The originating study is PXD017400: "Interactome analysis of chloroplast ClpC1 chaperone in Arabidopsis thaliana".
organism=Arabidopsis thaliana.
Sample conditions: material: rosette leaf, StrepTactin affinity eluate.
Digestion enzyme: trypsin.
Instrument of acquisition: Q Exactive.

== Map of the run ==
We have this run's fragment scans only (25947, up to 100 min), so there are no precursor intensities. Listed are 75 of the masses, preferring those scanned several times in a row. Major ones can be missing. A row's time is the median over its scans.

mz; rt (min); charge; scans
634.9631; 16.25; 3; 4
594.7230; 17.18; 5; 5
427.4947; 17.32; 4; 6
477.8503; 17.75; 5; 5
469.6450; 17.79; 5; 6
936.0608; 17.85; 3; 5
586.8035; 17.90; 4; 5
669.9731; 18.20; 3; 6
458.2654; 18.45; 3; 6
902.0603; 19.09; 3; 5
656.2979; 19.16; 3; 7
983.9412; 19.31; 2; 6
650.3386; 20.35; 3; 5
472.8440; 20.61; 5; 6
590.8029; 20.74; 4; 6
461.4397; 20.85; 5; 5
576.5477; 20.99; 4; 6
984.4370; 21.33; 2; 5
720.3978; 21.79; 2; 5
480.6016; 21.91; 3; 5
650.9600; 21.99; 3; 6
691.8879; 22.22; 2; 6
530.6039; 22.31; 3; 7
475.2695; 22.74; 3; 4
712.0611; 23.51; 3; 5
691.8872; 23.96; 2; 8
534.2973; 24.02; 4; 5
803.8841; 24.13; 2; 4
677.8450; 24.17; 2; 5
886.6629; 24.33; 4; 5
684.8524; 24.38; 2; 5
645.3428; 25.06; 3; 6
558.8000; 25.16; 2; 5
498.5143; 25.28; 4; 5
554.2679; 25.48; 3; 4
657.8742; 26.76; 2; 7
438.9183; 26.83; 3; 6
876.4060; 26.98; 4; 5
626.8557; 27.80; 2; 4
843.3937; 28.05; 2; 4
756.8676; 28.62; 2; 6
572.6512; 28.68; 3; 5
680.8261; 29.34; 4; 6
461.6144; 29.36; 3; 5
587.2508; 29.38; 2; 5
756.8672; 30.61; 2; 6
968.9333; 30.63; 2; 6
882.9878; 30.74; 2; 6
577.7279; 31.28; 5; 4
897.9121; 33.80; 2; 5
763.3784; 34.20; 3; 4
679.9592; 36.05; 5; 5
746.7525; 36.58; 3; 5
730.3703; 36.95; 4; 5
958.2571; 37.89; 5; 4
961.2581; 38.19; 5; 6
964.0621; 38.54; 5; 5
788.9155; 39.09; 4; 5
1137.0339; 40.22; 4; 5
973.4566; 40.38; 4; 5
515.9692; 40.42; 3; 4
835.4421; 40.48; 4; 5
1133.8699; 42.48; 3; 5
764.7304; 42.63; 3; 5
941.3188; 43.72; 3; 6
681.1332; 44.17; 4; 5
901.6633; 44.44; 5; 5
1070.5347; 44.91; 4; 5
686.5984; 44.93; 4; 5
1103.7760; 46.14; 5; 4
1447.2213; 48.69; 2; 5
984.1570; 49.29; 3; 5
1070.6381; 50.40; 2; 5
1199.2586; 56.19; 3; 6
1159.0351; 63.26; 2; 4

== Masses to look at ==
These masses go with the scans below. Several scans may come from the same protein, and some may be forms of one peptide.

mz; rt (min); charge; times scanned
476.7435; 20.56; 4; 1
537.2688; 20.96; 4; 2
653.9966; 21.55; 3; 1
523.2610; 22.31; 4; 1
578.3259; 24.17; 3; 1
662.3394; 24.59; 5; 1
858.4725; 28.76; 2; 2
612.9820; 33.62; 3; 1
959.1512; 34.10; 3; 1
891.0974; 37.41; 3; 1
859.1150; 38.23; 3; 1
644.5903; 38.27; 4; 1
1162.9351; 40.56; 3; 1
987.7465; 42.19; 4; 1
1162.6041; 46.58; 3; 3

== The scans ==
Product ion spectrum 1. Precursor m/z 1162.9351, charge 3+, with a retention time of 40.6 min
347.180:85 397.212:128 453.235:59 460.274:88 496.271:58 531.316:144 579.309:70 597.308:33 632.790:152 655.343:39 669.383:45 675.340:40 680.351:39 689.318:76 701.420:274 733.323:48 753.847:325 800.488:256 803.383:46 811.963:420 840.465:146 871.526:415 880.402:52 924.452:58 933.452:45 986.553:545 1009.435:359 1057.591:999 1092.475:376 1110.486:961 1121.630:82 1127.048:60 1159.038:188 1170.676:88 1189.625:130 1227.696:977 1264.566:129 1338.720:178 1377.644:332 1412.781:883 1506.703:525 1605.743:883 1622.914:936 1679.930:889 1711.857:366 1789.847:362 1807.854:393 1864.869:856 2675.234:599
Peak labels: y4 = 460.27 | y5 = 531.32 | y7 = 701.42 | y8 = 800.49 | y9 = 871.53 | y10 = 986.55 | y11 = 1057.59 | y12 = 1170.68 | y13 = 1227.70 | y15 = 1412.78 | y17 = 1622.91 | y17^2+ = 811.96 | y18 = 1679.93 | y18^2+ = 840.47 | b7 = 733.32 | b8 = 880.40 | b9 = 1009.44 | b10 = 1110.49 | b12 = 1264.57 | b12^2+ = 632.79 | b13 = 1377.64 | b13^2+ = 689.32 | b14 = 1506.70 | b14^2+ = 753.85 | b15 = 1605.74 | b15^2+ = 803.38 | b17 = 1807.85 | b18 = 1864.87 | y14-NH3 = 1338.72 | y14-H2O^2+ = 669.38 | b10-H2O = 1092.48 | b17-H2O = 1789.85
Assignment: TPGHPENFETPGIEVTTGPLGQGIAN(deam)AVGLALAEK
Certainty: firm, 99%
From: Transketolase-1, chloroplastic (TKL-1, Q8RWV0)

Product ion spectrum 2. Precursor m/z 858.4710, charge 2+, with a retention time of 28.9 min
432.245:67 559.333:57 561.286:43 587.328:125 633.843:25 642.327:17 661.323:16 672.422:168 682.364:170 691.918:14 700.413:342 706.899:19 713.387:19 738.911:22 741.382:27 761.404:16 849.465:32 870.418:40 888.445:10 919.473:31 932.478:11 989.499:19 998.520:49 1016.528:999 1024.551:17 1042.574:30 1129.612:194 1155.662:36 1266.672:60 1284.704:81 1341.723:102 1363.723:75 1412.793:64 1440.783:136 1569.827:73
Peak labels: y4 = 432.25 | y5 = 561.29 | y7 = 761.40 | y9 = 919.47 | y10 = 1016.53 | y11 = 1129.61 | y12 = 1266.67 | y12^2+ = 633.84 | y13 = 1363.72 | y13^2+ = 682.36 | y14^2+ = 738.91 | b5 = 587.33 | b6 = 700.41 | b10 = 1042.57 | b11 = 1155.66 | b12 = 1284.70 | b13 = 1341.72 | b14 = 1440.78 | b15 = 1569.83 | y10-H2O = 998.52 | b10-H2O = 1024.55 | a5 = 559.33 | a6 = 672.42 | a14 = 1412.79 | precursor-H2O^2+ = 849.47
Assignment: (pyro)-QKLPHLPGTSIEGVEK
Certainty: firm, 99%
From: Transketolase-1, chloroplastic (TKL-1, Q8RWV0)

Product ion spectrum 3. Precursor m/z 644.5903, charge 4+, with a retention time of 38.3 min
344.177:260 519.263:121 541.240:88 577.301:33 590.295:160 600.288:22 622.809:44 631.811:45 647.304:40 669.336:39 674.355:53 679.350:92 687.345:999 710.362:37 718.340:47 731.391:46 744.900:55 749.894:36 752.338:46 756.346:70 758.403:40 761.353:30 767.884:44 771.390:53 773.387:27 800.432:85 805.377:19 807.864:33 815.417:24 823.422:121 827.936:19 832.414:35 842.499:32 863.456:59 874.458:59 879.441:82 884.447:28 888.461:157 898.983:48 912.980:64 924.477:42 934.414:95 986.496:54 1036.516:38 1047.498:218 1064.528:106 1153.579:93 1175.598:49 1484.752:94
Peak labels: y4 = 519.26 | y5 = 590.30 | y6 = 687.35 | y6^2+ = 344.18 | y7 = 800.43 | y9 = 986.50 | b5 = 647.30 | b6 = 718.34 | b7 = 805.38 | b8 = 934.41 | b9 = 1047.50 | b10 = 1175.60 | b11^2+ = 631.81 | b13^2+ = 744.90 | b16^2+ = 888.46 | y6-H2O = 669.34 | b11-H2O^2+ = 622.81 | b12-H2O^2+ = 679.35 | b15-NH3^2+ = 815.42 | b16-H2O^2+ = 879.44 | int(PAGWE) = 541.24
Assignment: KYPEEASELKSIITGELPAGWEK
Certainty: firm, 99%
From: Transketolase-1, chloroplastic (TKL-1, Q8RWV0)

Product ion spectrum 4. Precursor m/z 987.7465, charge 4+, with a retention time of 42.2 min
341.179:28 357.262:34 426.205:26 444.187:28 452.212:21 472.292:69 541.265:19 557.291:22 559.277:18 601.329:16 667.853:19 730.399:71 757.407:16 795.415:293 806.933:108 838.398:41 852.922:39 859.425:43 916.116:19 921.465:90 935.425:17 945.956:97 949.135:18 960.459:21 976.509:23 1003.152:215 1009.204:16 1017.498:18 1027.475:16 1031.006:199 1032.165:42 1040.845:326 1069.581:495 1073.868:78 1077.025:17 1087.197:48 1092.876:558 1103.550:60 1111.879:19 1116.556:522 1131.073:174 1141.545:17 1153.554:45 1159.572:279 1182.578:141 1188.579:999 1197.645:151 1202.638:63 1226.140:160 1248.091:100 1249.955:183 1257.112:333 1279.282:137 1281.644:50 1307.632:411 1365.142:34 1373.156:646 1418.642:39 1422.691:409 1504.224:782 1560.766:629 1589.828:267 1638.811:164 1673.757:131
Peak labels: y6 = 730.40 | y9 = 1069.58 | y10 = 1197.65 | y11^2+ = 667.85 | y14 = 1589.83 | y14^2+ = 795.42 | y15^2+ = 852.92 | y17^2+ = 945.96 | y19^2+ = 1031.01 | y21^2+ = 1131.07 | y22^2+ = 1188.58 | y25^2+ = 1373.16 | y26^2+ = 1422.69 | y27^2+ = 1504.22 | y27^3+ = 1003.15 | y28^2+ = 1560.77 | y28^3+ = 1040.85 | y29^3+ = 1073.87 | y30^2+ = 1638.81 | y30^3+ = 1092.88 | y31^3+ = 1116.56 | y32^3+ = 1159.57 | y35^3+ = 1249.96 | b25^2+ = 1257.11 | b26^2+ = 1307.63 | b28^3+ = 960.46
Assignment: ISALSEAGVIYVMTHDSIGLGEDGPTHQPIEHIASFR
Certainty: firm, 99%
From: Transketolase-1, chloroplastic (TKL-1, Q8RWV0)

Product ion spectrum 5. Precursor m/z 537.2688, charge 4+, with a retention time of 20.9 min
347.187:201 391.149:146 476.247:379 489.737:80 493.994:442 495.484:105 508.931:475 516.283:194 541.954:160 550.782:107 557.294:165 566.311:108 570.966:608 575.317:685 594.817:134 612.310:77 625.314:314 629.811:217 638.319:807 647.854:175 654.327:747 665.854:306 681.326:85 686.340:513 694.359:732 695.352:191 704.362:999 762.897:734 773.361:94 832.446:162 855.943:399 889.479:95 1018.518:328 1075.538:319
Peak labels: y4 = 476.25 | y5 = 575.32 | y6 = 704.36 | y7 = 889.48 | y8 = 1018.52 | y9 = 1075.54 | y10^2+ = 594.82 | y12^2+ = 665.85 | y13^2+ = 694.36 | y14^2+ = 762.90 | y14^3+ = 508.93 | y15^3+ = 541.95 | y16^2+ = 855.94 | y16^3+ = 570.97 | y17^3+ = 625.31 | y18^3+ = 654.33 | y6-H2O = 686.34
Assignment: ANSYSVHGAALGEK(cam)EVEATR
Certainty: tentative, 45%
Other candidates: ANSYSVHGAALGE(cam)KEVEATR (speculative, 25%); another sequence or form (speculative, 30%)
The fragments leave the site open.
From: Transketolase-1, chloroplastic (TKL-1, Q8RWV0) (or a close relative), if the peptide is right

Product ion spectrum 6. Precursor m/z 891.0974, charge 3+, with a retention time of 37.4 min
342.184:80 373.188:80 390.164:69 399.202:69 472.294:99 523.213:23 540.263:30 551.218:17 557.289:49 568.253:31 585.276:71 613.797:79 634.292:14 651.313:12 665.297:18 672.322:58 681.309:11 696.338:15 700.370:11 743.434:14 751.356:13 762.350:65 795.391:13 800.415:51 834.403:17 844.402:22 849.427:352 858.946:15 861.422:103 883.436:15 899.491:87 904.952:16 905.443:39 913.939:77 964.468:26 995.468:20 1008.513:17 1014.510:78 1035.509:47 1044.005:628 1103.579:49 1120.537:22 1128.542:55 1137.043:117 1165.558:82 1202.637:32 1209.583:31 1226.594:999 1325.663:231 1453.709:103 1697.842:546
Peak labels: y5 = 672.32 | y6 = 800.42 | y7 = 899.49 | y8 = 1014.51 | y10 = 1226.59 | y10^2+ = 613.80 | y11 = 1325.66 | y12 = 1453.71 | y14 = 1697.84 | y14^2+ = 849.43 | y15^2+ = 913.94 | y16^2+ = 995.47 | y18^2+ = 1137.04 | y19^2+ = 1165.56 | b4 = 399.20 | b5 = 585.28 | b18^2+ = 1044.01 | y10-NH3 = 1209.58 | y15-H2O^2+ = 904.95 | y15-NH3^2+ = 905.44 | y17-NH3^2+ = 1035.51 | y18-NH3^2+ = 1128.54 | b5-NH3 = 568.25 | b6-NH3 = 665.30 | int(PFQ) = 373.19 | int(PYE) = 390.16 | int(PYEPF) = 634.29 | int(PYEPFQ) = 762.35
Assignment: NNLGWPYEPFQVPDDVKSHWSR
Certainty: firm, 99%
From: Transketolase-1, chloroplastic (TKL-1, Q8RWV0)

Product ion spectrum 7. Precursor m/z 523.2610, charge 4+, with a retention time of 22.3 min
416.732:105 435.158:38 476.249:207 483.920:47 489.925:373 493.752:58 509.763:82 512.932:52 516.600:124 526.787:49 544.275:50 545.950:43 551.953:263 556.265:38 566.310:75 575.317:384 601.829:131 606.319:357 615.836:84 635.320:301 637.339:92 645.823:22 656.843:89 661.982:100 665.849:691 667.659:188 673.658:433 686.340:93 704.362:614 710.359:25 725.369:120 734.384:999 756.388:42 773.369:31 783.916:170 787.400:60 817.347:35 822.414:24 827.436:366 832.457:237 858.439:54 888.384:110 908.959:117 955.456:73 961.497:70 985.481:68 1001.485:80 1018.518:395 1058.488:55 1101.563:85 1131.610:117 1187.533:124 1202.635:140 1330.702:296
Peak labels: y4 = 476.25 | y5 = 575.32 | y6 = 704.36 | y7 = 832.46 | y7^2+ = 416.73 | y8 = 961.50 | y9 = 1018.52 | y9^2+ = 509.76 | y10 = 1131.61 | y10^2+ = 566.31 | y11 = 1202.64 | y11^2+ = 601.83 | y12^2+ = 637.34 | y13 = 1330.70 | y13^2+ = 665.85 | y14^2+ = 734.38 | y14^3+ = 489.93 | y15^2+ = 783.92 | y16^2+ = 827.44 | y16^3+ = 551.95 | y17^2+ = 908.96 | y17^3+ = 606.32 | y18^3+ = 635.32 | y19^3+ = 673.66 | b8 = 817.35 | b9 = 888.38 | y6-H2O = 686.34 | y9-NH3 = 1001.49 | y13-H2O^2+ = 656.84 | y14-H2O^2+ = 725.37 | b12-H2O^2+ = 556.27
Assignment: AN(deam)SYSVHGAALGEKEVEATR
Certainty: good, 95%
From: Transketolase-1, chloroplastic (TKL-1, Q8RWV0) (or a close relative)

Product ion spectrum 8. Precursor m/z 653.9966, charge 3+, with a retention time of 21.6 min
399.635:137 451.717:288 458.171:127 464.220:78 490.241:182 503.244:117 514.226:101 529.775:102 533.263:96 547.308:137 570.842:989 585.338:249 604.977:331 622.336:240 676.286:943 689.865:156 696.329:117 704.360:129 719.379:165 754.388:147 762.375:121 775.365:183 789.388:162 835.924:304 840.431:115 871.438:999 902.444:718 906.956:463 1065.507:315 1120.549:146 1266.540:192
Peak labels: y5 = 547.31 | y8 = 902.44 | y9 = 1065.51 | y9^2+ = 533.26 | y11^2+ = 689.87 | y12^2+ = 754.39 | y13^2+ = 835.92 | y14^2+ = 871.44 | y15^2+ = 906.96 | y15^3+ = 604.98 | b8^2+ = 529.78
Assignment: FAAYEKK(cam)YPEEASELK
Certainty: speculative, 35%
Other candidates: FAAYEK(cam)KYPEEASELK (speculative, 35%); another sequence or form (speculative, 30%)
The fragments leave the site open.
From: Transketolase-1, chloroplastic (TKL-1, Q8RWV0), if the peptide is right

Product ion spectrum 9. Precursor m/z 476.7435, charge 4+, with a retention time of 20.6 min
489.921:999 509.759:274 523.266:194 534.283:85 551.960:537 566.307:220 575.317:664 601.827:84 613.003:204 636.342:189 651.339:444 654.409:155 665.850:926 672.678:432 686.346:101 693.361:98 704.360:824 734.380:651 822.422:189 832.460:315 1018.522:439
Relative to scan 7, this peptide measures about 186.07 Da lighter. The peaks in common include scan 7's y9, y9^2+, y10^2+, y11^2+, y13^2+, y14^2+, y14^3+ and y16^3+.
Peak labels: y5 = 575.32 | y6 = 704.36 | y7 = 832.46 | y9 = 1018.52 | y9^2+ = 509.76 | y10^2+ = 566.31 | y11^2+ = 601.83 | y13^2+ = 665.85 | y14^2+ = 734.38 | y14^3+ = 489.92 | y16^3+ = 551.96 | y6-H2O = 686.35
Assignment: SYSVHGAALGEKEVEATR
Certainty: firm, 99%
From: Transketolase-1, chloroplastic (TKL-1, Q8RWV0) (or a close relative)

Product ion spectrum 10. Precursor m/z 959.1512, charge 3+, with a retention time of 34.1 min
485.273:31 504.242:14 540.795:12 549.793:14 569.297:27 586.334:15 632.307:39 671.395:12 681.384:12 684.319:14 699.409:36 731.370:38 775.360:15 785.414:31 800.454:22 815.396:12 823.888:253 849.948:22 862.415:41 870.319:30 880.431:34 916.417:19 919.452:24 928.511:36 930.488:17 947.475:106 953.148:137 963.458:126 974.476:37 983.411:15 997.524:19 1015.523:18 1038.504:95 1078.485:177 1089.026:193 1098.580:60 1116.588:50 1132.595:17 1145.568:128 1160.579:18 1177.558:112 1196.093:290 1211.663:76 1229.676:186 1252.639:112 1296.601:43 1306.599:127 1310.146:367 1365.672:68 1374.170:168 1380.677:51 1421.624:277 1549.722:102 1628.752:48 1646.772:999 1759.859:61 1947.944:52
Peak labels: y4 = 504.24 | y5 = 632.31 | y6 = 731.37 | y7 = 862.42 | y8 = 963.46 | y9 = 1078.49 | y10 = 1177.56 | y11 = 1306.60 | y12 = 1421.62 | y13 = 1549.72 | y13^2+ = 775.36 | y14 = 1646.77 | y14^2+ = 823.89 | y15 = 1759.86 | y15^2+ = 880.43 | y17 = 1947.94 | y17^2+ = 974.48 | y19^2+ = 1038.50 | y20^2+ = 1089.03 | y21^2+ = 1145.57 | y22^2+ = 1196.09 | y23^2+ = 1252.64 | y24^2+ = 1310.15 | y25^2+ = 1374.17 | b4 = 485.27 | b6 = 699.41 | b7 = 800.45 | b9 = 928.51 | b11 = 1116.59 | b12 = 1229.68 | b16^2+ = 849.95 | y14-H2O = 1628.75 | y25-NH3^2+ = 1365.67 | b5-NH3 = 569.30 | b11-H2O = 1098.58 | b11-H2O^2+ = 549.79 | b12-H2O = 1211.66 | precursor-H2O^3+ = 953.15 | int(PKDEVD) = 684.32
Assignment: KQDITITGASTLPKDEVDTMVQEAER
Certainty: firm, 99%
From: Heat shock 70 kDa protein 7, chloroplastic (HSP70-7, Q9LTX9)

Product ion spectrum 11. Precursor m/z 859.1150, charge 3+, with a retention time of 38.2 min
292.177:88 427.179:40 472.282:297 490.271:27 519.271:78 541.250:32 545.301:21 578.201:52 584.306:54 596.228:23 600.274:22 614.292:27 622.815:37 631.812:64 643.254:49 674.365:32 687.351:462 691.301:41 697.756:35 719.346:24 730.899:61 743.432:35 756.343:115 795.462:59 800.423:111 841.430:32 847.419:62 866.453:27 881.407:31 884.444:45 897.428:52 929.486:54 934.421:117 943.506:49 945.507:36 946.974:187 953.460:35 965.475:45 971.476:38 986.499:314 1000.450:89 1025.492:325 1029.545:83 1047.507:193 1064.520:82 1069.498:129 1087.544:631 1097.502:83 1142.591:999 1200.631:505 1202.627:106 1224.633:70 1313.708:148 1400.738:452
Same neutral mass as scan 3, in a different charge state and at about the same time. The peaks in common include scan 3's b8, b9, b11^2+, y6, y7 and y9.
Peak labels: y6 = 687.35 | y7 = 800.42 | y8 = 929.49 | y9 = 986.50 | y10 = 1087.54 | y11 = 1200.63 | y12 = 1313.71 | y13 = 1400.74 | y19^2+ = 1029.55 | y21^2+ = 1142.59 | b8 = 934.42 | b9 = 1047.51 | b11^2+ = 631.81 | b11-H2O^2+ = 622.82 | int(PEEASE) = 643.25
Assignment: KYPEEASELKSIITGELPAGWEK
Certainty: firm, 99%
From: Transketolase-1, chloroplastic (TKL-1, Q8RWV0)

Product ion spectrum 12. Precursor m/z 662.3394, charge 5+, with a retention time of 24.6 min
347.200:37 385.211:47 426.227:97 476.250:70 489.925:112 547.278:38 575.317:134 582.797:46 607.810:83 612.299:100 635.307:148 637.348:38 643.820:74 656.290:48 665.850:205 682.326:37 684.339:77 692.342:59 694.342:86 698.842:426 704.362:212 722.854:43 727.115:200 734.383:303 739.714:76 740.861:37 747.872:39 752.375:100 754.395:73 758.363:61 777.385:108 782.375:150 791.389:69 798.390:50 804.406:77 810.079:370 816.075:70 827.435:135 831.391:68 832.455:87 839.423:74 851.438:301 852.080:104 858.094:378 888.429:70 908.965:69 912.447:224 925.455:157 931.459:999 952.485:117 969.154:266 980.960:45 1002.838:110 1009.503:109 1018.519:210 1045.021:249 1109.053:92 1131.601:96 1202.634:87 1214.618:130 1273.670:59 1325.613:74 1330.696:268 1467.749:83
Relative to scan 9, the neutral mass is about 1403.72 Da heavier. Recurring here: scan 9's y5, y6, y7, y9, y13^2+, y14^2+ and y14^3+.
Peak labels: y3 = 347.20 | y4 = 476.25 | y5 = 575.32 | y6 = 704.36 | y7 = 832.46 | y9 = 1018.52 | y10 = 1131.60 | y11 = 1202.63 | y12 = 1273.67 | y12^2+ = 637.35 | y13 = 1330.70 | y13^2+ = 665.85 | y14 = 1467.75 | y14^2+ = 734.38 | y14^3+ = 489.93 | y16^2+ = 827.44 | y17^2+ = 908.97 | y18^2+ = 952.49 | y19^2+ = 1009.50 | y20^2+ = 1045.02 | y21^3+ = 739.71 | y23^2+ = 1214.62 | y23^3+ = 810.08 | y25^3+ = 858.09 | y26^3+ = 912.45 | y27^3+ = 931.46 | y28^3+ = 969.15 | y29^3+ = 1002.84 | b4-H2O = 385.21 | b14-NH3^2+ = 694.34
Assignment: VTTTIGYGSPNKANSYSVHGAALGEKEVEATR
Certainty: firm, 99%
From: Transketolase-1, chloroplastic (TKL-1, Q8RWV0) (or a close relative)

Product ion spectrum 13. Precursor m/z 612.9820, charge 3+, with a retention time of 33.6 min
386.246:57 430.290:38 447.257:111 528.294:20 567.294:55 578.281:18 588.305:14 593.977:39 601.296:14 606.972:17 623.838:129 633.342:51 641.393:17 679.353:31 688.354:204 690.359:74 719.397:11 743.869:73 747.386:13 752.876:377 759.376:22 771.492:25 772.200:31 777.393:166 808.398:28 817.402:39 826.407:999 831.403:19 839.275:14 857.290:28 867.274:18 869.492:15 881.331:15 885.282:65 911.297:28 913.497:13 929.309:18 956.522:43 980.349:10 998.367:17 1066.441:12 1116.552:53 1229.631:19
Peak labels: y3 = 430.29 | y6 = 771.49 | y6^2+ = 386.25 | y9^2+ = 567.29 | y10^2+ = 623.84 | y11^2+ = 688.35 | y12^2+ = 752.88 | y13^2+ = 826.41 | y14^3+ = 593.98 | b9 = 1066.44 | y4-NH3 = 528.29 | y7-NH3 = 869.49 | y8-NH3 = 956.52 | y9-NH3 = 1116.55 | y10-NH3 = 1229.63 | y11-H2O^2+ = 679.35 | y12-H2O^2+ = 743.87 | y13-H2O^2+ = 817.40 | precursor-H2O^3+ = 606.97
Assignment: GKFEELC(cam)SDLLDRVR
Certainty: firm, 99%
From: Heat shock 70 kDa protein 7, chloroplastic (HSP70-7, Q9LTX9)

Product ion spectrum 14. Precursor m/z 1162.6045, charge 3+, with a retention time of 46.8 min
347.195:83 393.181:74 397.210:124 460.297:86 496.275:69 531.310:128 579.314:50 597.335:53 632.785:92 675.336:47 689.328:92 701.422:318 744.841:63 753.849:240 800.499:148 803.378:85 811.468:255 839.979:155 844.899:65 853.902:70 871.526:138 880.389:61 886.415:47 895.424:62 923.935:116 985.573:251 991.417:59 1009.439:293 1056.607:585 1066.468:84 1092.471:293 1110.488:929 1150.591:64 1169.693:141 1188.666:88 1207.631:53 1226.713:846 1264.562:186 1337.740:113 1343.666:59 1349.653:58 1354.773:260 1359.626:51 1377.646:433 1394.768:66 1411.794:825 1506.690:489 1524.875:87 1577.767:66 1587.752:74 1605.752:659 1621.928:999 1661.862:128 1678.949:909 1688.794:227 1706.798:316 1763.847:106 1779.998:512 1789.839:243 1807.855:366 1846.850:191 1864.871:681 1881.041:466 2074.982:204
Against scan 1, the neutral mass is about 0.99 Da lighter. The peaks in common include that scan's b14^2+, b15, b15^2+, b17, b18, y5, y7 and y9. Shifted by that mass: that scan's y10 to 985.57, y11 to 1056.61, y12 to 1169.69, y13 to 1226.71, y15 to 1411.79.
Peak labels: y3 = 347.20 | y5 = 531.31 | y7 = 701.42 | y9 = 871.53 | y10 = 985.57 | y11 = 1056.61 | y12 = 1169.69 | y13 = 1226.71 | y14 = 1354.77 | y15 = 1411.79 | y16 = 1524.88 | y17 = 1621.93 | y17^2+ = 811.47 | y18 = 1678.95 | y18^2+ = 839.98 | y19 = 1780.00 | y20 = 1881.04 | y25^2+ = 1188.67 | b8 = 880.39 | b9 = 1009.44 | b10 = 1110.49 | b12 = 1264.56 | b12^2+ = 632.79 | b13 = 1377.65 | b13^2+ = 689.33 | b14 = 1506.69 | b14^2+ = 753.85 | b15 = 1605.75 | b15^2+ = 803.38 | b16 = 1706.80 | b16^2+ = 853.90 | b17 = 1807.86 | b18 = 1864.87 | b27^2+ = 1343.67 | y14-NH3 = 1337.74 | y15-NH3 = 1394.77 | b10-H2O = 1092.47 | b13-H2O = 1359.63 | b14-H2O^2+ = 744.84 | b15-H2O = 1587.75 | b16-H2O = 1688.79 | b16-H2O^2+ = 844.90 | b17-H2O = 1789.84 | b17-H2O^2+ = 895.42 | b18-H2O = 1846.85 | b18-H2O^2+ = 923.94 | a13 = 1349.65 | a15 = 1577.77 | int(PGIE) = 397.21 | int(PGIEV) = 496.28
Assignment: TPGHPENFETPGIEVTTGPLGQGIANAVGLALAEK
Certainty: firm, 99%
From: Transketolase-1, chloroplastic (TKL-1, Q8RWV0)

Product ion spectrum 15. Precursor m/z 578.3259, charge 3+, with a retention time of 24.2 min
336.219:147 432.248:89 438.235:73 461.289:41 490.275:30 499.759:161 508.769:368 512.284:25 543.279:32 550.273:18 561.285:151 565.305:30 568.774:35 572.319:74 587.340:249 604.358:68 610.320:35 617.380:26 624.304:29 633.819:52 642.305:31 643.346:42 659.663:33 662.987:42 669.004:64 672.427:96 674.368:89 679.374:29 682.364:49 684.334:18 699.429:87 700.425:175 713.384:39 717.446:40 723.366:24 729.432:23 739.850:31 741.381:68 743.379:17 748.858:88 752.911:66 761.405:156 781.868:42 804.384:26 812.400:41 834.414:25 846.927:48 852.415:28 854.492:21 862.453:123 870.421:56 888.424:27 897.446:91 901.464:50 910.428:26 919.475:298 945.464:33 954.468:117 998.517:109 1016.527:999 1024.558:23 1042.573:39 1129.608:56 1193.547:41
Against scan 2, this peptide measures about 17.03 Da heavier. The peaks in common include scan 2's y4, y5, y7, y9, y10, y11 and y13^2+. Moved by the same mass: scan 2's b5 to 604.36, b6 to 717.45.
Peak labels: y4 = 432.25 | y5 = 561.29 | y6 = 674.37 | y7 = 761.41 | y8 = 862.45 | y9 = 919.48 | y10 = 1016.53 | y10^2+ = 508.77 | y11 = 1129.61 | y11^2+ = 565.31 | y13^2+ = 682.36 | b5 = 604.36 | b6 = 717.45 | y5-H2O = 543.28 | y7-H2O = 743.38 | y9-H2O = 901.46 | y10-H2O = 998.52 | y10-H2O^2+ = 499.76 | b5-NH3 = 587.34 | b6-H2O = 699.43 | b6-NH3 = 700.43 | b8-NH3 = 854.49 | b10-NH3 = 1042.57 | precursor-H2O^3+ = 572.32 | int(LPHL) = 461.29
Assignment: QKLPHLPGTSIEGVEK
Certainty: firm, 99%
From: Transketolase-1, chloroplastic (TKL-1, Q8RWV0)

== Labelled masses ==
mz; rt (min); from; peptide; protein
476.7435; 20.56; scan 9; SYSVHGAALGEKEVEATR; TKL-1 (or a close relative)
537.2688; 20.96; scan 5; ANSYSVHGAALGEK(cam)EVEATR (only a guess); TKL-1 (or a close relative), if the peptide is right
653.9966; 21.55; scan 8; FAAYEKK(cam)YPEEASELK (only a guess); TKL-1, if the peptide is right
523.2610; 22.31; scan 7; AN(deam)SYSVHGAALGEKEVEATR; TKL-1 (or a close relative)
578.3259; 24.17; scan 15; QKLPHLPGTSIEGVEK; TKL-1
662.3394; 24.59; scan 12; VTTTIGYGSPNKANSYSVHGAALGEKEVEATR; TKL-1 (or a close relative)
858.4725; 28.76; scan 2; (pyro)-QKLPHLPGTSIEGVEK; TKL-1
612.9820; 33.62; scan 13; GKFEELC(cam)SDLLDRVR; HSP70-7
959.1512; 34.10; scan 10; KQDITITGASTLPKDEVDTMVQEAER; HSP70-7
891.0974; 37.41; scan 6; NNLGWPYEPFQVPDDVKSHWSR; TKL-1
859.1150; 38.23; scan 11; KYPEEASELKSIITGELPAGWEK; TKL-1
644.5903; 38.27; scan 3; KYPEEASELKSIITGELPAGWEK; TKL-1
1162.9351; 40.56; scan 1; TPGHPENFETPGIEVTTGPLGQGIAN(deam)AVGLALAEK; TKL-1
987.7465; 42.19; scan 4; ISALSEAGVIYVMTHDSIGLGEDGPTHQPIEHIASFR; TKL-1
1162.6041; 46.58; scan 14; TPGHPENFETPGIEVTTGPLGQGIANAVGLALAEK; TKL-1

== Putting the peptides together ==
- Scans 1, 2, 3, 4, 6, 7, 9, 11, 12, 14 and 15: 8 peptides of Transketolase-1, chloroplastic (TKL-1, Q8RWV0). These scans cover residues 175-209, 322-375, 397-419, 525-561 and 599-614 of its 741 residues. 3 of the peptides could also come from a close relative. Scans 5 and 8 may belong here too.
- Scans 10 and 13: 2 peptides of Heat shock 70 kDa protein 7, chloroplastic (HSP70-7, Q9LTX9). These scans cover residues 374-388 and 567-592 of its 718 residues.